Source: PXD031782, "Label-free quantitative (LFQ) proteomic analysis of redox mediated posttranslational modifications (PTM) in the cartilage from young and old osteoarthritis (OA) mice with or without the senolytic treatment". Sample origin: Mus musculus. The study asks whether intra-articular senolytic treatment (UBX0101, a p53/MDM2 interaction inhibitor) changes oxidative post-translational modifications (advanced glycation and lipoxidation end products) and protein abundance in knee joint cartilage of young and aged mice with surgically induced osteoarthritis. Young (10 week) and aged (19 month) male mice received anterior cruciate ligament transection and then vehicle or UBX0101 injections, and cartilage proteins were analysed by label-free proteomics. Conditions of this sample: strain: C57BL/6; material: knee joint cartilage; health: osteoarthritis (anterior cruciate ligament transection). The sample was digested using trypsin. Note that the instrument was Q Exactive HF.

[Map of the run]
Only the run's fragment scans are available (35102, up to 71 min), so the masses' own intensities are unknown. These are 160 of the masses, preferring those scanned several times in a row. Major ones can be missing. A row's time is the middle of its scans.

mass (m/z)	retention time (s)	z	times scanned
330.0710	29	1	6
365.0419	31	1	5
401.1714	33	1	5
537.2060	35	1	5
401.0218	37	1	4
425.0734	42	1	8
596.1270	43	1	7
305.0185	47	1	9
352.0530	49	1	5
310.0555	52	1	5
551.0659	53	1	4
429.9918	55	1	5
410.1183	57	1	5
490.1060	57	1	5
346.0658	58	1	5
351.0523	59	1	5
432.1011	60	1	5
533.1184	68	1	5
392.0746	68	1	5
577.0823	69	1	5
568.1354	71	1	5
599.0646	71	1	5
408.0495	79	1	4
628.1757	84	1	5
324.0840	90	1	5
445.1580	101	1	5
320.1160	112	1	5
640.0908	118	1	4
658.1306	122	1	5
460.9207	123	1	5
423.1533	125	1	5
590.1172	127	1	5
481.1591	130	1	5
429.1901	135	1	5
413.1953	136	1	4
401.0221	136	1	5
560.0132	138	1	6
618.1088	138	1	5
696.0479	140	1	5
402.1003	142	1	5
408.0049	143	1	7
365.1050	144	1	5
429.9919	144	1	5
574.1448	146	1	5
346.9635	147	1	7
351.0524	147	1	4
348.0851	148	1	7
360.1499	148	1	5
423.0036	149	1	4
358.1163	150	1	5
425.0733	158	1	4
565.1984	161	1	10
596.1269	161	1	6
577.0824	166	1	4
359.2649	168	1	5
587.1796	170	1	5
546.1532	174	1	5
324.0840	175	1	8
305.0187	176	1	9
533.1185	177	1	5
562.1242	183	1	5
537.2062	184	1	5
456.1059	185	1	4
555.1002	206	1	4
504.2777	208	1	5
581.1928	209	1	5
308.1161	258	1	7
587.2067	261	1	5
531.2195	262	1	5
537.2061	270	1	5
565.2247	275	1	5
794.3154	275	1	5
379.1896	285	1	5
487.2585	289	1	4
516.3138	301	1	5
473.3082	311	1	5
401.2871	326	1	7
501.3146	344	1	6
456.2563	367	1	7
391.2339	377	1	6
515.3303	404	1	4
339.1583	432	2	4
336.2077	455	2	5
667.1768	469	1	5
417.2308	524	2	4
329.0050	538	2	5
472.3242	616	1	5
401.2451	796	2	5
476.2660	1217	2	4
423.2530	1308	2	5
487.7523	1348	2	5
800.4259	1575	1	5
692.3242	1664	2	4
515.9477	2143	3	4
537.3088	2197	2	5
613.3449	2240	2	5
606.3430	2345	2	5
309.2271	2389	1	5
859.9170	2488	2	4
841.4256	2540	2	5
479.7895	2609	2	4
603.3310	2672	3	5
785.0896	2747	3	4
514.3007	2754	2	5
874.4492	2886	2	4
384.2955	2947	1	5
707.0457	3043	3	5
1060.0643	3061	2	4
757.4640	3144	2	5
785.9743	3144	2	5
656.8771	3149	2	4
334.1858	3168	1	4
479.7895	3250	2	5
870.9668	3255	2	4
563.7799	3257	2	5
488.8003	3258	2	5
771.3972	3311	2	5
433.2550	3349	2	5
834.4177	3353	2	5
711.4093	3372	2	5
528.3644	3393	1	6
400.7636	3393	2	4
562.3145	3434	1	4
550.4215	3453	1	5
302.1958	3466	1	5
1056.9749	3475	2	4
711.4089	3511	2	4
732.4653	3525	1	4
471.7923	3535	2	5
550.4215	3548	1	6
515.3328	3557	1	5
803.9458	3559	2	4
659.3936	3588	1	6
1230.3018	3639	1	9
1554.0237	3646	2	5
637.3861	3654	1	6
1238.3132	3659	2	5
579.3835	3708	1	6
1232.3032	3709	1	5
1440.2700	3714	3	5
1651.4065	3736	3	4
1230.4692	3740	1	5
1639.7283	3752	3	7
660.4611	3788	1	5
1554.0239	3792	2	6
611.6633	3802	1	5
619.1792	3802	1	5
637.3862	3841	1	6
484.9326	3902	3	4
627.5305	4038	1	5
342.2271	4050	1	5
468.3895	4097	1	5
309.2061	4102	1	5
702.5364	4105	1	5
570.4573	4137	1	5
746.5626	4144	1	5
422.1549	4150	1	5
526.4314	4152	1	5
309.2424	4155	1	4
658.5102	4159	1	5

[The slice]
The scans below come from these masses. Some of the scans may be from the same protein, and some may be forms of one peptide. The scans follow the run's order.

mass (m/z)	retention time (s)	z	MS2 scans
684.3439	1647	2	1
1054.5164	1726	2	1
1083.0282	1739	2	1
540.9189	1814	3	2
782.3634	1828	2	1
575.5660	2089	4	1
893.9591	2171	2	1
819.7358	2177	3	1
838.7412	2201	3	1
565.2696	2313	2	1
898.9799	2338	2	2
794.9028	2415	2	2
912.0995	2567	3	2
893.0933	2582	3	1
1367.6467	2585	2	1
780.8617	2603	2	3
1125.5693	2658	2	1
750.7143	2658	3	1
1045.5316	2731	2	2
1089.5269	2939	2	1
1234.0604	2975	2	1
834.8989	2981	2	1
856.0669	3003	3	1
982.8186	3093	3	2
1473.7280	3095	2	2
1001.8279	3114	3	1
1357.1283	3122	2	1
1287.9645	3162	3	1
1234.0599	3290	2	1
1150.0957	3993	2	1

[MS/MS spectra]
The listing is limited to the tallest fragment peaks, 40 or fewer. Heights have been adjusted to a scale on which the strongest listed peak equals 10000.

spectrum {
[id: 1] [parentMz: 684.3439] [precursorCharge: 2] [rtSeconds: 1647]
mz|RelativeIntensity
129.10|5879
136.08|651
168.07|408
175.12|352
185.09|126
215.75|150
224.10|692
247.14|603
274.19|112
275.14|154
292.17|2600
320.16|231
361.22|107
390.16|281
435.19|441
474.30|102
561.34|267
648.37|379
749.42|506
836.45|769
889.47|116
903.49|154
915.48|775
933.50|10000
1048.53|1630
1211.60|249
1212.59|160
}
Proposed peptide: (cam)-VYDPSTSSLSVR
Match probability: 90%
Peak assignments: a(1) = 129.10, Y immonium = 136.08, y(1) = 175.12, internal PS = 185.09, y(2) = 274.19, a(2) = 292.17, b(2) = 320.16, y(3) = 361.22, b(3) = 435.19, y(4) = 474.30, y(5) = 561.34, y(6) = 648.37, y(7) = 749.42, y(8) = 836.45, y(9)-H2O = 915.48, y(9) = 933.50, y(10) = 1048.53, y(11) = 1211.60

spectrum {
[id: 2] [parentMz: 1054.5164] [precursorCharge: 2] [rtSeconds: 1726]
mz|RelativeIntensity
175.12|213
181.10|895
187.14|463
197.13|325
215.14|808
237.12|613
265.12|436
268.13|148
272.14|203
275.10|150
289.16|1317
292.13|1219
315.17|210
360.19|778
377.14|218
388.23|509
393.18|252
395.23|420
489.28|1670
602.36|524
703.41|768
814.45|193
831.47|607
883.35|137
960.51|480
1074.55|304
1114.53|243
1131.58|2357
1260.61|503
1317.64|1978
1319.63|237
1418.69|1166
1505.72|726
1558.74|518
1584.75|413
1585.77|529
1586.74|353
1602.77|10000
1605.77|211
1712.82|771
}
Proposed peptide: ITYQPSTGEGNEQTITVGGR
Match probability: 99%
Peak assignments: y(1) = 175.12, a(2) = 187.14, b(2)-H2O = 197.13, b(2) = 215.14, internal TY-CO = 237.12, internal TY = 265.12, y(3)-NH3 = 272.14, y(3) = 289.16, internal YQ = 292.13, internal TVGG = 315.17, b(3)-H2O = 360.19, y(4) = 388.23, internal TYQ = 393.18, y(5) = 489.28, y(6) = 602.36, y(7) = 703.41, y(8)-NH3 = 814.45, y(8) = 831.47, y(9) = 960.51, y(10) = 1074.55, y(11) = 1131.58, y(12) = 1260.61, y(13) = 1317.64, y(14) = 1418.69, y(15) = 1505.72, y(16)-H2O = 1584.75, y(16)-H2O M+1 = 1585.77, y(16) = 1602.77, y(17)-H2O = 1712.82

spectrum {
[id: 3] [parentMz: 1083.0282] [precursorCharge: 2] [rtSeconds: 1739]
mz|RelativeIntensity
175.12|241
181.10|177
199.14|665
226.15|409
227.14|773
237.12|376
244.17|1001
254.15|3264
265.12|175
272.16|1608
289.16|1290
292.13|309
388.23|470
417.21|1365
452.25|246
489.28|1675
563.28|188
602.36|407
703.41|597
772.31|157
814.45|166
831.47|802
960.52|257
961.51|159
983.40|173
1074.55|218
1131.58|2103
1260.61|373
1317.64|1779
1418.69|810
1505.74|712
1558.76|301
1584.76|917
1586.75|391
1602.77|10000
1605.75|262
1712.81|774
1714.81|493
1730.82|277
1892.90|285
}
Relative to scan 2, the neutral mass is about 57.02 Da heavier. The peaks in common include scan 2's y(7), y(8), y(9), y(10), y(11), y(13), y(14) and y(16). Moved by the same mass: that scan's b(2) to 272.16.
Proposed peptide: (cam)-ITYQPSTGEGNEQTITVGGR
Match probability: 65%
Peak assignments: y(1) = 175.12, internal TY-CO = 237.12, a(2) = 244.17, b(2)-H2O = 254.15, internal TY = 265.12, b(2) = 272.16, y(3) = 289.16, internal YQ = 292.13, y(4) = 388.23, b(3)-H2O = 417.21, y(5) = 489.28, b(4) = 563.28, y(6) = 602.36, y(7) = 703.41, y(8)-NH3 = 814.45, y(8) = 831.47, y(9) = 960.52, y(10) = 1074.55, y(11) = 1131.58, y(13) = 1317.64, y(14) = 1418.69, y(16)-H2O = 1584.76, y(16) = 1602.77, y(17)-H2O = 1712.81, y(17) = 1730.82

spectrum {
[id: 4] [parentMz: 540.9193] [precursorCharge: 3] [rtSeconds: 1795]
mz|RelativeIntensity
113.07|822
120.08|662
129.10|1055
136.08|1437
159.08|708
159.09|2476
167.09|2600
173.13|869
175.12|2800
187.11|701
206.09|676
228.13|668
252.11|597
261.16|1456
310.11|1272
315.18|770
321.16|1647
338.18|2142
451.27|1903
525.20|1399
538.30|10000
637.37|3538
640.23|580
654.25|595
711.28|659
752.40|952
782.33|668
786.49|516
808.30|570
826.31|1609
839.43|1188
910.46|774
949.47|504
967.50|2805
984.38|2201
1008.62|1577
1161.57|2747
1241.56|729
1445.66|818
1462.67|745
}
Proposed peptide: GTWDH(cam)GASDVSLYR
Match probability: 80%
Other contenders: (cam)-GTWDHGASDVSLYR (10%)
Localization is not certain.
Peak assignments (first sequence): Y immonium = 136.08, b(2) = 159.08, W immonium = 159.09, y(1) = 175.12, internal VS = 187.11, internal H(cam)G = 252.11, internal DH(cam) = 310.11, y(2)-NH3 = 321.16, y(2) = 338.18, y(3) = 451.27, y(4) = 538.30, y(5) = 637.37, b(5) = 654.25, b(6) = 711.28, y(6) = 752.40, b(7) = 782.33, y(7) = 839.43, y(8) = 910.46, y(9)-H2O = 949.47, y(9) = 967.50, b(9) = 984.38, y(10) = 1161.57, y(12)-NH3 = 1445.66, y(12) = 1462.67

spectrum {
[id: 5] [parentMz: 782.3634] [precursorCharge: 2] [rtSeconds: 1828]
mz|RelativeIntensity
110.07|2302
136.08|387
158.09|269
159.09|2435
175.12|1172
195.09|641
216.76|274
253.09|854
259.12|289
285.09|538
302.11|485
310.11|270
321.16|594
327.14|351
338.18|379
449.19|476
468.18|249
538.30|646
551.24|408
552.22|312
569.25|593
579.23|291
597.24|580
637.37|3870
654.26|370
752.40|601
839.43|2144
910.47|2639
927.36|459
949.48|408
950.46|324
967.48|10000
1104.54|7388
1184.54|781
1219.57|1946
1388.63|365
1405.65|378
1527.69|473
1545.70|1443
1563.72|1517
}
Proposed peptide: GTWDHGASDVSLYR
Match probability: 99%
Peak assignments: H immonium = 110.07, Y immonium = 136.08, y(1)-NH3 = 158.09, W immonium = 159.09, y(1) = 175.12, internal HG = 195.09, internal DH = 253.09, internal WD = 302.11, internal DHG = 310.11, y(2)-NH3 = 321.16, b(3)-H2O = 327.14, y(2) = 338.18, y(4) = 538.30, a(5) = 569.25, b(5)-H2O = 579.23, b(5) = 597.24, y(5) = 637.37, b(6) = 654.26, y(6) = 752.40, y(7) = 839.43, y(8) = 910.47, b(9) = 927.36, y(9)-H2O = 949.48, y(9)-NH3 = 950.46, y(9) = 967.48, y(10) = 1104.54, y(11) = 1219.57, y(12)-NH3 = 1388.63, y(12) = 1405.65, prec = 1563.72

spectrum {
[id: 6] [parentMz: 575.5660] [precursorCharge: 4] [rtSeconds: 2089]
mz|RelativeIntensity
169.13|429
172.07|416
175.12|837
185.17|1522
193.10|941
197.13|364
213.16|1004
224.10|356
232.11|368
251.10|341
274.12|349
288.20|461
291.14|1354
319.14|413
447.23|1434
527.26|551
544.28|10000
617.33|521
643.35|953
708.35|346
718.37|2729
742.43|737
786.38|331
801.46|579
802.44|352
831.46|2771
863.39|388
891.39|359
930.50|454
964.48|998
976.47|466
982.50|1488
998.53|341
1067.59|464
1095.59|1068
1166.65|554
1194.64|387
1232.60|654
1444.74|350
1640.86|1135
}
Proposed peptide: IVYSPVAGTRPSESIVVPGNTR
Match probability: 90%
Peak assignments: internal PV-CO = 169.13, internal GN = 172.07, y(1) = 175.12, a(2) = 185.17, internal PV = 197.13, b(2) = 213.16, internal YS = 251.10, y(4) = 447.23, y(5)-NH3 = 527.26, y(5) = 544.28, y(6) = 643.35, y(7) = 742.43, b(14) = 1444.74, y(16) = 1640.86

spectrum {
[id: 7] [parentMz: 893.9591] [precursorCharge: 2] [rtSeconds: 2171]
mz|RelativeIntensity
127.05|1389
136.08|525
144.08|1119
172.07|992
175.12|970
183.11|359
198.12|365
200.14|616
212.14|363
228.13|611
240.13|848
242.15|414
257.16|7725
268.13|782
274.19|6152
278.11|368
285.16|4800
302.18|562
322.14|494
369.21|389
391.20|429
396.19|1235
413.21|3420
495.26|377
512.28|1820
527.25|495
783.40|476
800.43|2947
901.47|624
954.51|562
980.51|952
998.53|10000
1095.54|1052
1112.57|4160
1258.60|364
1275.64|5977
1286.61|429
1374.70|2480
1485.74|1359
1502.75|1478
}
Proposed peptide: (cam)-NIQVYNPTPNSLDVR
Match probability: 70%
Peak assignments: Y immonium = 136.08, a(1) = 144.08, b(1) = 172.07, y(1) = 175.12, internal QV-CO = 200.14, internal QV = 228.13, internal IQ = 242.15, a(2) = 257.16, b(2)-NH3 = 268.13, y(2) = 274.19, internal YN = 278.11, b(2) = 285.16, internal QVY = 391.20, b(3)-NH3 = 396.19, b(3) = 413.21, b(4)-NH3 = 495.26, b(4) = 512.28, internal PNSLD = 527.25, y(7)-NH3 = 783.40, y(7) = 800.43, y(8) = 901.47, y(9)-H2O = 980.51, y(9) = 998.53, y(10)-NH3 = 1095.54, y(10) = 1112.57, y(11)-NH3 = 1258.60, y(11) = 1275.64, y(12) = 1374.70, y(13)-NH3 = 1485.74, y(13) = 1502.75

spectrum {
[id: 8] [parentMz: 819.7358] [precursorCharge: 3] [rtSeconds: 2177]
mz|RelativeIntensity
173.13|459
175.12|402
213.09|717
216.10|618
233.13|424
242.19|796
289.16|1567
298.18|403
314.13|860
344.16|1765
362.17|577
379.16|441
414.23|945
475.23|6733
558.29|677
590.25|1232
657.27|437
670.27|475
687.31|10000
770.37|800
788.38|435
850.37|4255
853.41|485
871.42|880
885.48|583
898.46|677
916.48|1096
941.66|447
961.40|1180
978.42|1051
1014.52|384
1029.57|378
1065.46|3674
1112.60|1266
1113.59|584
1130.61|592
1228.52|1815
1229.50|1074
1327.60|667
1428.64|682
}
Proposed peptide: LKPDTPYTITVYSQYPDGEGGR
Match probability: 99%
Peak assignments: y(1) = 175.12, internal PD = 213.09, internal SQ = 216.10, b(2) = 242.19, y(3) = 289.16, internal PDT = 314.13, y(7)^2 = 344.16, internal TPY = 362.17, internal YSQ = 379.16, y(5) = 475.23, y(6) = 590.25, y(7)-NH3 = 670.27, y(7) = 687.31, y(8) = 850.37, b(8)-H2O = 898.46, b(8) = 916.48, y(9)-NH3 = 961.40, y(9) = 978.42, b(9) = 1029.57, y(10) = 1065.46, b(10)-H2O = 1112.60, b(10)-NH3 = 1113.59, b(10) = 1130.61, y(11) = 1228.52, y(12) = 1327.60, y(13) = 1428.64

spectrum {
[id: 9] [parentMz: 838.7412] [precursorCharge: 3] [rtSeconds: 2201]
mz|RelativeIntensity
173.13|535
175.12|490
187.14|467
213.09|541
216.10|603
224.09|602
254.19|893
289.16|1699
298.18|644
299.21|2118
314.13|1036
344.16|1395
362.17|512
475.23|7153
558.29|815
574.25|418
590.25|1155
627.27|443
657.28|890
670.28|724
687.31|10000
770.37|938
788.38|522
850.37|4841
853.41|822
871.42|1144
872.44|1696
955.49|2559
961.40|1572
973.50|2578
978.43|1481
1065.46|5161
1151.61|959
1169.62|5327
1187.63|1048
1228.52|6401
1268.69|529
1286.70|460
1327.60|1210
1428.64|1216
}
Compared with scan 8, the neutral mass is about 57.02 Da heavier. Shared peaks include scan 8's y(7), y(7)^2, y(8), y(9), y(10), y(11), y(12) and y(13). Moved by the same mass: that scan's b(2) to 299.21, b(8) to 973.50, b(10) to 1187.63.
Proposed peptide: (cam)-LKPDTPYTITVYSQYPDGEGGR
Match probability: 70%
Peak assignments: y(1) = 175.12, internal PD = 213.09, internal SQ = 216.10, y(3) = 289.16, b(2) = 299.21, internal PDT = 314.13, y(7)^2 = 344.16, internal TPY = 362.17, y(5) = 475.23, internal PDTPY = 574.25, y(6) = 590.25, y(7)-NH3 = 670.28, y(7) = 687.31, y(8) = 850.37, b(8)-H2O = 955.49, y(9)-NH3 = 961.40, b(8) = 973.50, y(9) = 978.43, y(10) = 1065.46, b(10)-H2O = 1169.62, b(10) = 1187.63, y(11) = 1228.52, b(11)-H2O = 1268.69, b(11) = 1286.70, y(12) = 1327.60, y(13) = 1428.64

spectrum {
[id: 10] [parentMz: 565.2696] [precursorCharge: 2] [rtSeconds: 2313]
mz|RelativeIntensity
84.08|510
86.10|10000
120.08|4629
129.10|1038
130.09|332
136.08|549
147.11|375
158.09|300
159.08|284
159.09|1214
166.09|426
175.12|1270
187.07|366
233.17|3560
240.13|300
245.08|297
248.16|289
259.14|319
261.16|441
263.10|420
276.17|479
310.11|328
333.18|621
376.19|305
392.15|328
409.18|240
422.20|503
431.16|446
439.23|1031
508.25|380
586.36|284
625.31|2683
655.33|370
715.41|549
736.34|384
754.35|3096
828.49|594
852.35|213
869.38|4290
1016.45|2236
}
Proposed peptide: IFDEWYTR
Match probability: 99%
Peak assignments: L/I immonium = 86.10, F immonium = 120.08, Y immonium = 136.08, y(1)-NH3 = 158.09, W immonium = 159.09, y(1) = 175.12, a(2) = 233.17, internal DE = 245.08, y(2)-NH3 = 259.14, b(2) = 261.16, internal FD = 263.10, y(2) = 276.17, b(3) = 376.19, internal FDE = 392.15, y(3)-NH3 = 422.20, internal DEW = 431.16, y(3) = 439.23, y(4) = 625.31, y(5)-H2O = 736.34, y(5) = 754.35, y(6)-NH3 = 852.35, y(6) = 869.38, y(7) = 1016.45

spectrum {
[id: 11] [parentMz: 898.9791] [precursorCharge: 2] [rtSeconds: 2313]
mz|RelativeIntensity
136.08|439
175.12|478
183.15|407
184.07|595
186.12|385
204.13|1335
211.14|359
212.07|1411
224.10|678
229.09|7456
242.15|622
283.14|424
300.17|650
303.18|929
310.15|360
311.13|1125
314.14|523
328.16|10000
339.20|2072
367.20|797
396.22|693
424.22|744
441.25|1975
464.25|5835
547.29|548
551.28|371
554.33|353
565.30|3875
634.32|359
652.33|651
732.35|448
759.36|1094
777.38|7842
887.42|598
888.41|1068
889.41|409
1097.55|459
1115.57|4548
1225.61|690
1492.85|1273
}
Proposed peptide: no peptide assigned

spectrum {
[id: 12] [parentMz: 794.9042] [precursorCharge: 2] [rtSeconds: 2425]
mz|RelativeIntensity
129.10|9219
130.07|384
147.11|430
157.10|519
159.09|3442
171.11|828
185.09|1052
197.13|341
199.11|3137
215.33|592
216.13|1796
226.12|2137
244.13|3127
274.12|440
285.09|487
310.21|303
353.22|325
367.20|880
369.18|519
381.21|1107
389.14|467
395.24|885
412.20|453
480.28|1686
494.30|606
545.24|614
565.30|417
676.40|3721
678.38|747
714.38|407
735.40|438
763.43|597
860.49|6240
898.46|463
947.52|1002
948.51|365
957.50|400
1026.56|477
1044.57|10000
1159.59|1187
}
Proposed peptide: (cam)-VSWDPSPSPVLGYK
Match probability: 90%
Peak assignments: a(1) = 129.10, y(1) = 147.11, b(1) = 157.10, W immonium = 159.09, internal LG = 171.11, internal PS = 185.09, internal PV = 197.13, a(2) = 216.13, b(2)-H2O = 226.12, b(2) = 244.13, internal SW = 274.12, internal PVL = 310.21, y(3) = 367.20, internal PSPS = 369.18, internal PSPV = 381.21, internal SWD = 389.14, b(3)-H2O = 412.20, y(4) = 480.28, internal PSPVL = 494.30, b(4) = 545.24, internal PSPSPV = 565.30, y(6) = 676.40, y(7) = 763.43, y(8) = 860.49, y(9) = 947.52, y(10)-H2O = 1026.56, y(10) = 1044.57, y(11) = 1159.59

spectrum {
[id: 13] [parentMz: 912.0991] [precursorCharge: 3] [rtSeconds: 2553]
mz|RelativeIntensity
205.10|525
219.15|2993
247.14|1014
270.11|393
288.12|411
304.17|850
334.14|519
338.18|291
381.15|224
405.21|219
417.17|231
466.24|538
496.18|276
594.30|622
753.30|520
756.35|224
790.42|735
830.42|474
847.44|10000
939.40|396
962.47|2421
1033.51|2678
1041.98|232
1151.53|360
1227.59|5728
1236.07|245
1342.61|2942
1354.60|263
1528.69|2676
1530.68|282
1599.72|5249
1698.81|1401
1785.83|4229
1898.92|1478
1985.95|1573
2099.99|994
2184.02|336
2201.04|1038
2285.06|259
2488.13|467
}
Proposed peptide: VFGETTNSLSVAWDH(cam)ADGPVQQYR
Match probability: 90%
Peak assignments: internal FG = 205.10, a(2) = 219.15, b(2) = 247.14, internal DGP = 270.11, internal GET = 288.12, b(3) = 304.17, internal FGE = 334.14, y(2) = 338.18, internal DH(cam)A = 381.15, y(3) = 466.24, y(4) = 594.30, y(6) = 790.42, y(7)-NH3 = 830.42, y(7) = 847.44, y(8) = 962.47, y(9) = 1033.51, y(18)-NH3^2 = 1041.98, y(10) = 1227.59, y(22)-NH3^2 = 1236.07, y(11) = 1342.61, y(12) = 1528.69, y(13) = 1599.72, y(14) = 1698.81, y(15) = 1785.83, y(16) = 1898.92, y(17) = 1985.95, y(18) = 2099.99, y(19)-NH3 = 2184.02, y(19) = 2201.04, y(20)-NH3 = 2285.06, y(22) = 2488.13

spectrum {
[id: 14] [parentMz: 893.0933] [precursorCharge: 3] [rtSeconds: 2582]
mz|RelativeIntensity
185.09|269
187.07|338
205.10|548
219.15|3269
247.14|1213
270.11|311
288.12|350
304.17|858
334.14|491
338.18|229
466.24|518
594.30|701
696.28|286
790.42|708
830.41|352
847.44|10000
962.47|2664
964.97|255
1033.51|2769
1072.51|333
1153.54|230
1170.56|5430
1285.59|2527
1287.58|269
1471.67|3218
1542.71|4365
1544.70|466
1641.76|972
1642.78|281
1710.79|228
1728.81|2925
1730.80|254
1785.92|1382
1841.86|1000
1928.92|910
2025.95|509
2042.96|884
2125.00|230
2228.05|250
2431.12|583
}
Compared with scan 13, this peptide measures about 57.02 Da lighter. The peaks in common include that scan's b(3), y(2), y(3), y(4), y(6), y(7), y(8) and y(9). Moved by the same mass: scan 13's y(10) to 1170.56, y(11) to 1285.59, y(12) to 1471.67, y(13) to 1542.71, y(15) to 1728.81.
Proposed peptide: VFGETTNSLSVAWDHADGPVQQYR
Match probability: 99%
Peak assignments: internal GE = 187.07, internal FG = 205.10, a(2) = 219.15, b(2) = 247.14, internal DGP = 270.11, internal GET = 288.12, b(3) = 304.17, internal FGE = 334.14, y(2) = 338.18, y(3) = 466.24, y(4) = 594.30, y(6) = 790.42, y(7)-NH3 = 830.41, y(7) = 847.44, y(8) = 962.47, y(17)^2 = 964.97, y(9) = 1033.51, y(19)^2 = 1072.51, y(10)-NH3 = 1153.54, y(10) = 1170.56, y(11) = 1285.59, y(12) = 1471.67, y(13) = 1542.71, y(15)-H2O = 1710.79, y(15) = 1728.81, y(17) = 1928.92, y(18)-NH3 = 2025.95, y(18) = 2042.96, y(20)-NH3 = 2228.05, y(22) = 2431.12

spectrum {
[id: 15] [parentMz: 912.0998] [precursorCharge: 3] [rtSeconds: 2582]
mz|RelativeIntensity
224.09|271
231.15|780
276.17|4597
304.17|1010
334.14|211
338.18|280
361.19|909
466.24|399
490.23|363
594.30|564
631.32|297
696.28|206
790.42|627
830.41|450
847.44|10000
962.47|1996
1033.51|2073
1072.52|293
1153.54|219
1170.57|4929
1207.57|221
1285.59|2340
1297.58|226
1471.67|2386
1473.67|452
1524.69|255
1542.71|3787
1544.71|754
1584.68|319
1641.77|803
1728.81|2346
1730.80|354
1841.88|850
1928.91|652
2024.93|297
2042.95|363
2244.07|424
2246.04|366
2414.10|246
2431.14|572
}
The same precursor as scan 13 and at about the same time. A modification may sit on another residue here, which would move the fragments between the two sites. Shared peaks include scan 13's y(2), y(3), y(4), y(6), y(7), y(8) and y(9).
Proposed peptide: (cam)-VFGETTNSLSVAWDHADGPVQQYR
Match probability: 70%
Peak assignments: a(2) = 276.17, b(2) = 304.17, internal FGE = 334.14, y(2) = 338.18, b(3) = 361.19, y(3) = 466.24, b(4) = 490.23, y(4) = 594.30, y(6) = 790.42, y(7)-NH3 = 830.41, y(7) = 847.44, y(8) = 962.47, y(9) = 1033.51, y(19)^2 = 1072.52, y(10)-NH3 = 1153.54, y(10) = 1170.57, y(11) = 1285.59, y(12) = 1471.67, y(13)-H2O = 1524.69, y(13) = 1542.71, y(14) = 1641.77, y(15) = 1728.81, y(16) = 1841.88, y(17) = 1928.91, y(22)-NH3 = 2414.10, y(22) = 2431.14

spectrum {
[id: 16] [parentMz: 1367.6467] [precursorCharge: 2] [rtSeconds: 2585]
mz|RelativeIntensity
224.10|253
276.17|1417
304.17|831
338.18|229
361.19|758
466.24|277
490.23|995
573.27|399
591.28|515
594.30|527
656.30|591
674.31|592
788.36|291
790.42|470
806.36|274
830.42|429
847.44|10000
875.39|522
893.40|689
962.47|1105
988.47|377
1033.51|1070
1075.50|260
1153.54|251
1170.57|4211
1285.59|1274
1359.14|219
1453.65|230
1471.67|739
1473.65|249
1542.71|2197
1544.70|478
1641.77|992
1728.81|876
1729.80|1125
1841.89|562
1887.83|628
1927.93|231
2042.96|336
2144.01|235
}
Same neutral mass as scan 13, at another charge. A modification may sit on another residue here, which would move the fragments between the two sites. Shared peaks include that scan's y(2), y(3), y(4), y(6), y(7), y(8) and y(9).
Proposed peptide: (cam)-VFGETTNSLSVAWDHADGPVQQYR
Match probability: 70%
Peak assignments: a(2) = 276.17, b(2) = 304.17, y(2) = 338.18, b(3) = 361.19, y(3) = 466.24, b(4) = 490.23, b(5)-H2O = 573.27, b(5) = 591.28, y(4) = 594.30, b(6)-H2O = 674.31, b(7)-H2O = 788.36, y(6) = 790.42, b(7) = 806.36, y(7)-NH3 = 830.42, y(7) = 847.44, b(8)-H2O = 875.39, b(8) = 893.40, y(8) = 962.47, b(9)-H2O = 988.47, y(9) = 1033.51, b(10)-H2O = 1075.50, y(10)-NH3 = 1153.54, y(10) = 1170.57, y(11) = 1285.59, prec-NH3^2 = 1359.14, y(12)-H2O = 1453.65, y(12) = 1471.67, y(13) = 1542.71, y(14) = 1641.77, y(15) = 1728.81, y(15) M+1 = 1729.80, y(16) = 1841.89, y(18) = 2042.96, y(19) = 2144.01

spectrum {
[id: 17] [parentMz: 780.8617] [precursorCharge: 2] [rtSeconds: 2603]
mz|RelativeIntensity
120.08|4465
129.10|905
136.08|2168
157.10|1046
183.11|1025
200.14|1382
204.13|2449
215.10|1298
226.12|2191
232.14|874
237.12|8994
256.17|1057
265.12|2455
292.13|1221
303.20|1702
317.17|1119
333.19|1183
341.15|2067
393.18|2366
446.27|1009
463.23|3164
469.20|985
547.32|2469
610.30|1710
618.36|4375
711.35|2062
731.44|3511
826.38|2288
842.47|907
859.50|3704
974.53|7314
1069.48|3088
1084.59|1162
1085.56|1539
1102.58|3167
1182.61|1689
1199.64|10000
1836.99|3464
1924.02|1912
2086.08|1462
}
Proposed peptide: none found

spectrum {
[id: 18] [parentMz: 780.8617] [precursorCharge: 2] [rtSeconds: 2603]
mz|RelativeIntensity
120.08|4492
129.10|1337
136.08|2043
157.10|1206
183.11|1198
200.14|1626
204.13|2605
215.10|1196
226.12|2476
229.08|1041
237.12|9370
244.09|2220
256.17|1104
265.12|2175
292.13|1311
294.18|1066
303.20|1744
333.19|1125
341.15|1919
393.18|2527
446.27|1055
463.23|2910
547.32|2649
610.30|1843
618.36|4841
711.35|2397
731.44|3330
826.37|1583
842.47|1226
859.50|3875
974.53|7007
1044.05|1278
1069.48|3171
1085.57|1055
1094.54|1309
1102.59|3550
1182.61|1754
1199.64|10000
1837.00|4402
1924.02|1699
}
Proposed peptide: no reliable match

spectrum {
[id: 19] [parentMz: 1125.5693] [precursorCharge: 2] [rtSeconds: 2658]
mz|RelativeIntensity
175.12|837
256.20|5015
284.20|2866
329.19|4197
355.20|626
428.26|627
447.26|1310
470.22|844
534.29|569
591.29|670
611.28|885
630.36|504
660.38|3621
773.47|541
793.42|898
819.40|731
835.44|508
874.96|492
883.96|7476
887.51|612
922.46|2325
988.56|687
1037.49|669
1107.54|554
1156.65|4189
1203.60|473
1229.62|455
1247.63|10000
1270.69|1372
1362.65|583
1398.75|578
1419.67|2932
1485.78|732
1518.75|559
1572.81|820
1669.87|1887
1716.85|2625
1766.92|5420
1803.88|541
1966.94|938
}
Proposed peptide: (cam)-IIYSPTVGDPIDEYTTVPGR
Match probability: 70%
Peak assignments: y(1) = 175.12, a(2) = 256.20, b(2) = 284.20, y(3) = 329.19, internal PTVG = 355.20, y(4) = 428.26, b(3) = 447.26, internal PTVGD = 470.22, b(4) = 534.29, y(6) = 630.36, y(7) = 793.42, y(8) = 922.46, y(9) = 1037.49, y(11)-H2O = 1229.62, y(11) = 1247.63, y(12) = 1362.65, y(13) = 1419.67, y(14) = 1518.75, y(16) = 1716.85, y(17) = 1803.88, y(18) = 1966.94

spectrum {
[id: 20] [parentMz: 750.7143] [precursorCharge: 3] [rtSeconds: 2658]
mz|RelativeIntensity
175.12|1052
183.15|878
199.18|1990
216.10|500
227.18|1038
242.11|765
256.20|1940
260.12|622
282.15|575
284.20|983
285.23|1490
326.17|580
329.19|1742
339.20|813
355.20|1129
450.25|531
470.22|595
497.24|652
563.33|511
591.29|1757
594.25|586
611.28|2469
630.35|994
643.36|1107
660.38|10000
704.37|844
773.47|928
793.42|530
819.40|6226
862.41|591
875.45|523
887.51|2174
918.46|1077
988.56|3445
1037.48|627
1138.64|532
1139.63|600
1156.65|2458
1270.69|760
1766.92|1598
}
Proposed peptide: (cam)-IIYSPTVGDPIDEYTTVPGR
Match probability: 30%
Peak assignments: y(1) = 175.12, a(2) = 256.20, b(2) = 284.20, y(3) = 329.19, y(6) = 630.35, y(7) = 793.42, y(9) = 1037.48

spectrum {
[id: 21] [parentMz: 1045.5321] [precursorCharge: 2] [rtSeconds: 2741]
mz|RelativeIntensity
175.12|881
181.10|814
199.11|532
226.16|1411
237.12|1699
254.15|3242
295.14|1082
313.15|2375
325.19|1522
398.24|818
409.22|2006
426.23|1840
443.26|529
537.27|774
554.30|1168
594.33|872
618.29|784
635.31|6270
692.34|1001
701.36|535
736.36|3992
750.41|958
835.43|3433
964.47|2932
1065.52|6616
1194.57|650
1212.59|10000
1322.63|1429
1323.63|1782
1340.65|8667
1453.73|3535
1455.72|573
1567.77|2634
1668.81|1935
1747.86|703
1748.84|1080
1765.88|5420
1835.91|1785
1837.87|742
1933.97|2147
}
Proposed peptide: (cam)-VPAPTNLQFTEVTPESFR
Match probability: 85%
Peak assignments: y(1) = 175.12, internal PT-H2O = 181.10, internal PT = 199.11, a(2) = 226.16, b(2) = 254.15, internal PTN-H2O = 295.14, internal PTN = 313.15, b(3) = 325.19, y(3) = 409.22, internal PTNL = 426.23, internal PTNLQ = 554.30, internal PAPTNL = 594.33, y(5)-NH3 = 618.29, y(5) = 635.31, internal PTNLQF = 701.36, y(6) = 736.36, b(7) = 750.41, y(7) = 835.43, y(8) = 964.47, y(9) = 1065.52, y(10) = 1212.59, y(11)-H2O = 1322.63, y(11)-NH3 = 1323.63, y(11) = 1340.65, y(12) = 1453.73, y(13) = 1567.77, y(14) = 1668.81, y(15)-H2O = 1747.86, y(15)-NH3 = 1748.84, y(15) = 1765.88, y(17) = 1933.97

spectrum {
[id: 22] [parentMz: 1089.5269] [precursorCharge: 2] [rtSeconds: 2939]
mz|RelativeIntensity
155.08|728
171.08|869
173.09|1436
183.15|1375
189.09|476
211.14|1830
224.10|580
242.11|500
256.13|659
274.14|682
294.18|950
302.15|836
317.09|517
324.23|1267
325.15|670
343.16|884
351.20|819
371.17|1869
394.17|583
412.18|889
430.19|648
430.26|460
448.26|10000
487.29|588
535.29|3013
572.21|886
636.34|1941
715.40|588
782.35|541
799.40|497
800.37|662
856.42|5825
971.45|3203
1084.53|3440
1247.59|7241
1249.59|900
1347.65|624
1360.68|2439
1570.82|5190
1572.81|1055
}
Proposed peptide: TATSSC(cam)PLIYLDGYTSPGFK
Match probability: 99%
Peak assignments: b(2)-H2O = 155.08, internal TS-H2O = 171.08, b(2) = 173.09, internal PL-CO = 183.15, internal TS = 189.09, internal PL = 211.14, internal SPG = 242.11, b(3)-H2O = 256.13, b(3) = 274.14, y(2) = 294.18, internal PGF = 302.15, internal PLI = 324.23, b(4)-H2O = 343.16, y(3) = 351.20, internal C(cam)PL = 371.17, y(4) = 448.26, internal PLIY = 487.29, y(5) = 535.29, y(6) = 636.34, internal PLIYLD = 715.40, y(7) = 799.40, y(8) = 856.42, y(9) = 971.45, y(10) = 1084.53, y(11) = 1247.59, y(12) = 1360.68, y(14) = 1570.82

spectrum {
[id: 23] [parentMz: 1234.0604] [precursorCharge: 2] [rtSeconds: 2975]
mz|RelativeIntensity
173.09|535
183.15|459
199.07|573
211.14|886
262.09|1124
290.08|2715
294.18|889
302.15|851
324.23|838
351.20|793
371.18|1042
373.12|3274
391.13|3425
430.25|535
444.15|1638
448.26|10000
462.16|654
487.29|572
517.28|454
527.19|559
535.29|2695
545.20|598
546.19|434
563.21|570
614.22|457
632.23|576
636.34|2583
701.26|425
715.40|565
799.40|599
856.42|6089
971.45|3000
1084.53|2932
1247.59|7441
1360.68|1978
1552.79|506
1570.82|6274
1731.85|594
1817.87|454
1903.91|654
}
Compared with scan 22, this peptide measures about 289.07 Da heavier. Recurring here: scan 22's y(6), y(7), y(8), y(9), y(10), y(11), y(12) and y(14). Moved by the same mass: that scan's b(2) to 462.16 (b(4) here), b(3) to 563.21 (b(5) here).
Proposed peptide: C(cam)ETATSSC(cam)PLIYLDGYTSPGFK
Match probability: 99%
Peak assignments: internal TA = 173.09, internal PL-CO = 183.15, internal PL = 211.14, a(2) = 262.09, b(2) = 290.08, y(2) = 294.18, internal PGF = 302.15, internal PLI = 324.23, y(3) = 351.20, internal C(cam)PL = 371.18, b(3)-H2O = 373.12, b(3) = 391.13, b(4)-H2O = 444.15, y(4) = 448.26, b(4) = 462.16, internal PLIY = 487.29, y(5) = 535.29, b(5)-H2O = 545.20, b(5) = 563.21, b(6)-H2O = 632.23, y(6) = 636.34, internal PLIYLD = 715.40, y(7) = 799.40, y(8) = 856.42, y(9) = 971.45, y(10) = 1084.53, y(11) = 1247.59, y(12) = 1360.68, y(14) = 1570.82, y(16) = 1817.87

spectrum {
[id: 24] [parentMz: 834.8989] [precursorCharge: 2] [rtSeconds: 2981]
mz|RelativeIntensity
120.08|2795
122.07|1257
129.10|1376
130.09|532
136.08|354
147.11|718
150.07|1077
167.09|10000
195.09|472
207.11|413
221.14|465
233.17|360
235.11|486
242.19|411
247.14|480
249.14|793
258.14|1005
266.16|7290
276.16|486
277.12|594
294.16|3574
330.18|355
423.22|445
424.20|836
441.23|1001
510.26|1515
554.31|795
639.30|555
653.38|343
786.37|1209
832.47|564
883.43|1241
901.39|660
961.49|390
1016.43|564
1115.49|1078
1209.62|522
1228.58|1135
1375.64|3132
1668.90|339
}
Proposed peptide: (cam)-HVFIVDDFESFEK
Match probability: 55%
Other contenders: H(cam)VFIVDDFESFEK (35%)
Localization is not certain.
Peak assignments (first sequence): F immonium = 120.08, y(1)-H2O = 129.10, y(1)-NH3 = 130.09, y(1) = 147.11, a(1) = 167.09, b(1) = 195.09, internal SF-CO = 207.11, internal SF = 235.11, internal VF = 247.14, y(2)-H2O = 258.14, a(2) = 266.16, y(2) = 276.16, internal FE = 277.12, b(2) = 294.16, y(3) = 423.22, b(3) = 441.23, y(4) = 510.26, b(4) = 554.31, y(5) = 639.30, b(5) = 653.38, y(6) = 786.37, b(7) = 883.43, y(7) = 901.39, y(8) = 1016.43, y(9) = 1115.49, y(10) = 1228.58, y(11) = 1375.64

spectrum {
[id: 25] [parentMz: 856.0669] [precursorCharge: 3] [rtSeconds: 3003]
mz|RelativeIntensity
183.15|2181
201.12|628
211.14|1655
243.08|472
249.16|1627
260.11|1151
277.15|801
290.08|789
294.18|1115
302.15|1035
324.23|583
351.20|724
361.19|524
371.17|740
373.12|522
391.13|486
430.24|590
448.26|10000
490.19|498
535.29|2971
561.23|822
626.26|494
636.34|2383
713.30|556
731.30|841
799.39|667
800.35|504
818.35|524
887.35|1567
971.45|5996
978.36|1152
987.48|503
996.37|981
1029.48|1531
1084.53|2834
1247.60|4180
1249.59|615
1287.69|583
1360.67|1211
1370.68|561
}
Relative to scan 23, this peptide measures about 99.07 Da heavier. Recurring here: that scan's y(4), y(5), y(6), y(7), y(9), y(10), y(11) and y(12). Moved by the same mass: that scan's b(3) to 490.19 (b(4) here), b(4) to 561.23 (b(5) here).
Proposed peptide: VC(cam)ETATSSC(cam)PLIYLDGYTSPGFK
Match probability: 99%
Peak assignments: internal PL-CO = 183.15, internal PL = 211.14, b(2) = 260.11, y(2)-NH3 = 277.15, internal C(cam)E = 290.08, y(2) = 294.18, internal PGF = 302.15, internal PLI = 324.23, y(3) = 351.20, internal C(cam)PL = 371.17, internal C(cam)ET-H2O = 373.12, internal C(cam)ET = 391.13, y(4)-H2O = 430.24, y(4) = 448.26, b(4) = 490.19, y(5) = 535.29, b(5) = 561.23, y(6) = 636.34, b(7)-H2O = 731.30, y(7) = 799.39, y(9) = 971.45, b(9)-H2O = 978.36, b(9) = 996.37, y(10) = 1084.53, y(11) = 1247.60, y(12) = 1360.67

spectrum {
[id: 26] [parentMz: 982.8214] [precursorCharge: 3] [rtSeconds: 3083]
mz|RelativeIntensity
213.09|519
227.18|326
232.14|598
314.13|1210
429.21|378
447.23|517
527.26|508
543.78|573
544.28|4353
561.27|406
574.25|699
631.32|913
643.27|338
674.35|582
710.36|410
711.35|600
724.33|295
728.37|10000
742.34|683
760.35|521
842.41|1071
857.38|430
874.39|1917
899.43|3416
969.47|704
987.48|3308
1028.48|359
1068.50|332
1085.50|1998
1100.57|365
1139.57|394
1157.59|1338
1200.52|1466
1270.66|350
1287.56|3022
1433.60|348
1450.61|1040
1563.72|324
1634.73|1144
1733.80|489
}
Proposed peptide: LIPDTPYSVNIVALYSDGEGNPSPSQGR
Match probability: 99%
Peak assignments: internal PD = 213.09, b(2) = 227.18, y(2) = 232.14, internal PDT = 314.13, y(4) = 447.23, y(5)-NH3 = 527.26, y(5) = 544.28, internal PYSVN = 561.27, internal PDTPY = 574.25, y(6) = 631.32, internal PYSVNI = 674.35, y(7)-H2O = 710.36, y(7)-NH3 = 711.35, y(7) = 728.37, y(8) = 842.41, y(9) = 899.43, y(10) = 1028.48, y(11) = 1085.50, b(10) = 1100.57, y(12) = 1200.52, y(13) = 1287.56, y(14)-NH3 = 1433.60, y(14) = 1450.61, y(16) = 1634.73, y(17) = 1733.80

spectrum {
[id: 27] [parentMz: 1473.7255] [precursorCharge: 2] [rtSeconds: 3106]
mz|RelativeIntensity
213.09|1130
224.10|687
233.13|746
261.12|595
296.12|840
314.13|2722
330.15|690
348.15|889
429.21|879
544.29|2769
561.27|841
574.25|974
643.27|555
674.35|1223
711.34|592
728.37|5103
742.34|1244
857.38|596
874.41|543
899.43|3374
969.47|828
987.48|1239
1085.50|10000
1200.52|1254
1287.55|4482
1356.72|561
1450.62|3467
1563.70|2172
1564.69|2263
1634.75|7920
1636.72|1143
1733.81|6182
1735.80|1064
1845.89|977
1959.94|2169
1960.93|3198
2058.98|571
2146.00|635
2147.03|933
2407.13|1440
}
The same neutral mass as scan 26, in a different charge state and at about the same time. Recurring here: that scan's y(7), y(9), y(11), y(12), y(13), y(14), y(16) and y(17).
Proposed peptide: LIPDTPYSVNIVALYSDGEGNPSPSQGR
Match probability: 90%
Peak assignments: internal PD = 213.09, internal PY-CO = 233.13, internal PY = 261.12, internal PDT-H2O = 296.12, internal PDT = 314.13, internal PYS-H2O = 330.15, internal PYS = 348.15, y(5) = 544.29, internal PYSVN = 561.27, internal PDTPY = 574.25, internal PYSVNI = 674.35, y(7)-NH3 = 711.34, y(7) = 728.37, y(9) = 899.43, y(11) = 1085.50, y(12) = 1200.52, y(13) = 1287.55, y(14) = 1450.62, y(15) = 1563.70, y(16) = 1634.75, y(17) = 1733.81, y(19) = 1960.93, y(21) = 2147.03, y(23) = 2407.13

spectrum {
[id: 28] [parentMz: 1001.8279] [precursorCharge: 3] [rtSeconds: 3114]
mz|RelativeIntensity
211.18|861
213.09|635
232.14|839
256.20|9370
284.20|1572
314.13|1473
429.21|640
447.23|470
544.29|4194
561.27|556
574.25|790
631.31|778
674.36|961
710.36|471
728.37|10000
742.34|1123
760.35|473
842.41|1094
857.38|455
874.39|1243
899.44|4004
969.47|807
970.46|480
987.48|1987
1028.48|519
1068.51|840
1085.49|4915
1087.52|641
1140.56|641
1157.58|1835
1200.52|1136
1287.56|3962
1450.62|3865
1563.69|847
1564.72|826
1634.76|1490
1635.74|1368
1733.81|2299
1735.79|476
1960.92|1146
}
Against scan 26, the neutral mass is about 57.02 Da heavier. The peaks in common include that scan's y(9), y(10), y(11), y(12), y(13), y(14), y(16) and y(17). Moved by the same mass: scan 26's b(2) to 284.20, b(10) to 1157.58.
Proposed peptide: (cam)-LIPDTPYSVNIVALYSDGEGNPSPSQGR
Match probability: 65%
Peak assignments: internal PD = 213.09, y(2) = 232.14, a(2) = 256.20, b(2) = 284.20, internal PDT = 314.13, y(4) = 447.23, y(5) = 544.29, internal PYSVN = 561.27, internal PDTPY = 574.25, y(6) = 631.31, y(7)-H2O = 710.36, y(7) = 728.37, y(8) = 842.41, y(9) = 899.44, y(10) = 1028.48, y(11) = 1085.49, b(10)-NH3 = 1140.56, b(10) = 1157.58, y(12) = 1200.52, y(13) = 1287.56, y(14) = 1450.62, y(15) = 1563.69, y(16) = 1634.76, y(17) = 1733.81, y(19) = 1960.92

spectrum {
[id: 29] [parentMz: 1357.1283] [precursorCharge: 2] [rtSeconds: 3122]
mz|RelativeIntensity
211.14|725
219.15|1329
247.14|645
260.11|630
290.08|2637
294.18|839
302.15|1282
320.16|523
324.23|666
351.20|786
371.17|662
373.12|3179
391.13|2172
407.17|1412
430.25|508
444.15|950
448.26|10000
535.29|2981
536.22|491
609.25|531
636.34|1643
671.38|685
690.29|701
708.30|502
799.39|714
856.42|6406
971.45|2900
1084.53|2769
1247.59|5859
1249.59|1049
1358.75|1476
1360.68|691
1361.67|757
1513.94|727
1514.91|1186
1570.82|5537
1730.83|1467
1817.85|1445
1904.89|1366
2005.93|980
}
Compared with scan 25, the neutral mass is about 147.06 Da heavier. Shared peaks include scan 25's y(4), y(5), y(6), y(7), y(9), y(10), y(11) and y(12). Shifted by that mass: scan 25's b(2) to 407.17 (b(3) here), b(5) to 708.30 (b(6) here).
Proposed peptide: FVC(cam)ETATSSC(cam)PLIYLDGYTSPGFK
Match probability: 99%
Peak assignments: internal PL = 211.14, a(2) = 219.15, b(2) = 247.14, internal VC(cam) = 260.11, internal C(cam)E = 290.08, y(2) = 294.18, internal PGF = 302.15, internal PLI = 324.23, y(3) = 351.20, internal C(cam)PL = 371.17, internal C(cam)ET-H2O = 373.12, internal C(cam)ET = 391.13, b(3) = 407.17, y(4) = 448.26, y(5) = 535.29, b(4) = 536.22, y(6) = 636.34, b(6)-H2O = 690.29, b(6) = 708.30, y(7) = 799.39, y(8) = 856.42, y(9) = 971.45, y(10) = 1084.53, y(11) = 1247.59, y(12) = 1360.68, y(12) M+1 = 1361.67, y(14) = 1570.82, y(15) = 1730.83, y(17) = 1904.89, y(18) = 2005.93

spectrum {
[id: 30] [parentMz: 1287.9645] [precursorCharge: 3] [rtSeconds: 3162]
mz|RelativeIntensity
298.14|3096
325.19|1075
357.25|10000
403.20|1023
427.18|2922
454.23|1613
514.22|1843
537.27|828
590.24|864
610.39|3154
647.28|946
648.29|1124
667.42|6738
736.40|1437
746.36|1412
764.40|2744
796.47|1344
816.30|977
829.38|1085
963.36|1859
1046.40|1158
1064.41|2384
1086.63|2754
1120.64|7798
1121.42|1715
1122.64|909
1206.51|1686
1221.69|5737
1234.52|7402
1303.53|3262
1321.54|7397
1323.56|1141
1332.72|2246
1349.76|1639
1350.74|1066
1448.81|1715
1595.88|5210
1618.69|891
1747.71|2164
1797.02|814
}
Proposed peptide: GSETSH(cam)C(cam)FTGLSPEAEYGVTVFVQTPNLEGPGVPIK
Match probability: 25%
Other contenders: (cam)-GSETSHC(cam)FTGLSPEAEYGVTVFVQTPNLEGPGVPIK (5%)
Localization is not certain.
Peak assignments (first sequence): internal PEA = 298.14, internal PNL = 325.19, y(3) = 357.25, internal PEAE = 427.18, internal PNLE = 454.23, internal PEAEY = 590.24, y(6) = 610.39, y(7) = 667.42, y(8) = 796.47, b(7) = 816.30, b(8) = 963.36, b(9)-H2O = 1046.40, b(9) = 1064.41, y(11) = 1120.64, b(10) = 1121.42, y(12) = 1221.69, b(11) = 1234.52, b(12)-H2O = 1303.53, b(12) = 1321.54, y(13)-NH3 = 1332.72, y(13) = 1349.76, y(14) = 1448.81, y(15) = 1595.88, b(15) = 1618.69, b(16) = 1747.71

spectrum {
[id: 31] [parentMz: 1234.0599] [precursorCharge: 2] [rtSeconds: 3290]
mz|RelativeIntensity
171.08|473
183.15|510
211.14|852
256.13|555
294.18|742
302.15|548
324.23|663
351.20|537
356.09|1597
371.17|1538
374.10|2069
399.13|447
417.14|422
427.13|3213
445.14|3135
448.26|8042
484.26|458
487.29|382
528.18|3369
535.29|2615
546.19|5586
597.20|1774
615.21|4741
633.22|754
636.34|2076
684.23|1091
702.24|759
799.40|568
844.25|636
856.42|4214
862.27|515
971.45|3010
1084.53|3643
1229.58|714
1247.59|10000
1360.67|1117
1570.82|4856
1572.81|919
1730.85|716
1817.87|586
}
Same precursor as scan 23, but 5 min later. The peaks in common include that scan's y(7), y(8), y(9), y(10), y(11), y(12), y(14) and y(16).
Proposed peptide: C(cam)ETATSSC(cam)PLIYLDGYTSPGFK
Match probability: 99%
Peak assignments: internal PL-CO = 183.15, internal PL = 211.14, y(2) = 294.18, internal PGF = 302.15, internal PLI = 324.23, y(3) = 351.20, internal C(cam)PL = 371.17, y(4) = 448.26, internal C(cam)PLI = 484.26, internal PLIY = 487.29, y(5) = 535.29, y(6) = 636.34, y(7) = 799.40, y(8) = 856.42, y(9) = 971.45, y(10) = 1084.53, y(11)-H2O = 1229.58, y(11) = 1247.59, y(12) = 1360.67, y(14) = 1570.82, y(15) = 1730.85, y(16) = 1817.87

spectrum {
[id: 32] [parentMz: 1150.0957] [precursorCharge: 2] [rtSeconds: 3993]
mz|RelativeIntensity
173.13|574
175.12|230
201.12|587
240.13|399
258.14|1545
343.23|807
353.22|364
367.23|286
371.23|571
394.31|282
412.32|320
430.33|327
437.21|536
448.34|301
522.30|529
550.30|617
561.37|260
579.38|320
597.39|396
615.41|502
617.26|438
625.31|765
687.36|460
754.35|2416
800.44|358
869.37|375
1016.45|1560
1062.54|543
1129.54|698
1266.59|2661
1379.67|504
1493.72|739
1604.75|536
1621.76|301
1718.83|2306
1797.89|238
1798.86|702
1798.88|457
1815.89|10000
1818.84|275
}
Relative to scan 10, this peptide measures about 1169.65 Da heavier. Recurring here: scan 10's y(1), y(4), y(5), y(6) and y(7).
Proposed peptide: TVGLLPPQNIHIFDEWYTR
Match probability: 99%
Peak assignments: a(2) = 173.13, y(1) = 175.12, b(2) = 201.12, b(3)-H2O = 240.13, b(3) = 258.14, a(4) = 343.23, b(4)-H2O = 353.22, b(4) = 371.23, internal PPQN = 437.21, internal PPQNI = 550.30, y(4) = 625.31, internal PPQNIH = 687.36, y(5) = 754.35, y(6) = 869.37, y(7) = 1016.45, y(8) = 1129.54, y(9) = 1266.59, y(10) = 1379.67, y(11) = 1493.72, y(12)-NH3 = 1604.75, y(12) = 1621.76, y(13) = 1718.83, y(14)-H2O = 1797.89, y(14)-NH3 = 1798.86, y(14)-H2O M+1 = 1798.88, y(14) = 1815.89

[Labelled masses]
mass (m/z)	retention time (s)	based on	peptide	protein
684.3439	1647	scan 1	(cam)-VYDPSTSSLSVR	Col12a1
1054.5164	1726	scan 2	ITYQPSTGEGNEQTITVGGR	Col12a1
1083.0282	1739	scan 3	(cam)-ITYQPSTGEGNEQTITVGGR (uncertain)	Col12a1, if the peptide is right
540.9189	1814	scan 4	GTWDH(cam)GASDVSLYR (site uncertain)	Col12a1
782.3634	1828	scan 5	GTWDHGASDVSLYR	Col12a1
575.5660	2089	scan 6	IVYSPVAGTRPSESIVVPGNTR	Col12a1
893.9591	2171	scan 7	(cam)-NIQVYNPTPNSLDVR (uncertain)	Col12a1, if the peptide is right
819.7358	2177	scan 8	LKPDTPYTITVYSQYPDGEGGR	Col12a1
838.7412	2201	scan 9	(cam)-LKPDTPYTITVYSQYPDGEGGR (uncertain)	Col12a1, if the peptide is right
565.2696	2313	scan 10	IFDEWYTR	Col12a1
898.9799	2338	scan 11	unknown	-
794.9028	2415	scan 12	(cam)-VSWDPSPSPVLGYK	Col12a1
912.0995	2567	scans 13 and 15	VFGETTNSLSVAWDH(cam)ADGPVQQYR	Col12a1
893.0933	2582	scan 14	VFGETTNSLSVAWDHADGPVQQYR	Col12a1
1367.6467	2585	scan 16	(cam)-VFGETTNSLSVAWDHADGPVQQYR (uncertain)	Col12a1, if the peptide is right
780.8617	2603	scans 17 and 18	unknown	-
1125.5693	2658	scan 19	(cam)-IIYSPTVGDPIDEYTTVPGR (uncertain)	Col12a1, if the peptide is right
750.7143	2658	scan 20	(cam)-IIYSPTVGDPIDEYTTVPGR (only a guess)	Col12a1, if the peptide is right
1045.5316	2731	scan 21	(cam)-VPAPTNLQFTEVTPESFR	Col12a1
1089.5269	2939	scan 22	TATSSC(cam)PLIYLDGYTSPGFK	Col12a1
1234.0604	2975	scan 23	C(cam)ETATSSC(cam)PLIYLDGYTSPGFK	Col12a1
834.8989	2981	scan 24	(cam)-HVFIVDDFESFEK (site uncertain)	Col12a1
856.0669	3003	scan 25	VC(cam)ETATSSC(cam)PLIYLDGYTSPGFK	Col12a1
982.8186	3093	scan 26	LIPDTPYSVNIVALYSDGEGNPSPSQGR	Col12a1
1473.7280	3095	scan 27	LIPDTPYSVNIVALYSDGEGNPSPSQGR	Col12a1
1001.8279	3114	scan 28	(cam)-LIPDTPYSVNIVALYSDGEGNPSPSQGR (uncertain)	Col12a1, if the peptide is right
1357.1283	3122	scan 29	FVC(cam)ETATSSC(cam)PLIYLDGYTSPGFK	Col12a1
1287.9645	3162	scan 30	GSETSH(cam)C(cam)FTGLSPEAEYGVTVFVQTPNLEGPGVPIK (only a guess)	Col12a1, if the peptide is right
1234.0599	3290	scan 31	C(cam)ETATSSC(cam)PLIYLDGYTSPGFK	Col12a1
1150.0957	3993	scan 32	TVGLLPPQNIHIFDEWYTR	Col12a1

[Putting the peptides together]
- Scans 1, 2, 4, 5, 6, 8, 10, 12, 13, 14, 21, 22, 23, 24, 25, 26, 27, 29, 31 and 32: 16 peptides of Collagen alpha-1(XII) chain (Col12a1, Q60847). These scans cover residues 1655-1686, 1787-1806, 1815-1836, 1854-1865, 1968-1989, 1996-2023, 2035-2058, 2115-2133, 2136-2149, 2481-2493 and 2501-2524 of its 3120 residues. Scans 3, 7, 9, 15, 16, 19, 20, 28 and 30 may belong here too.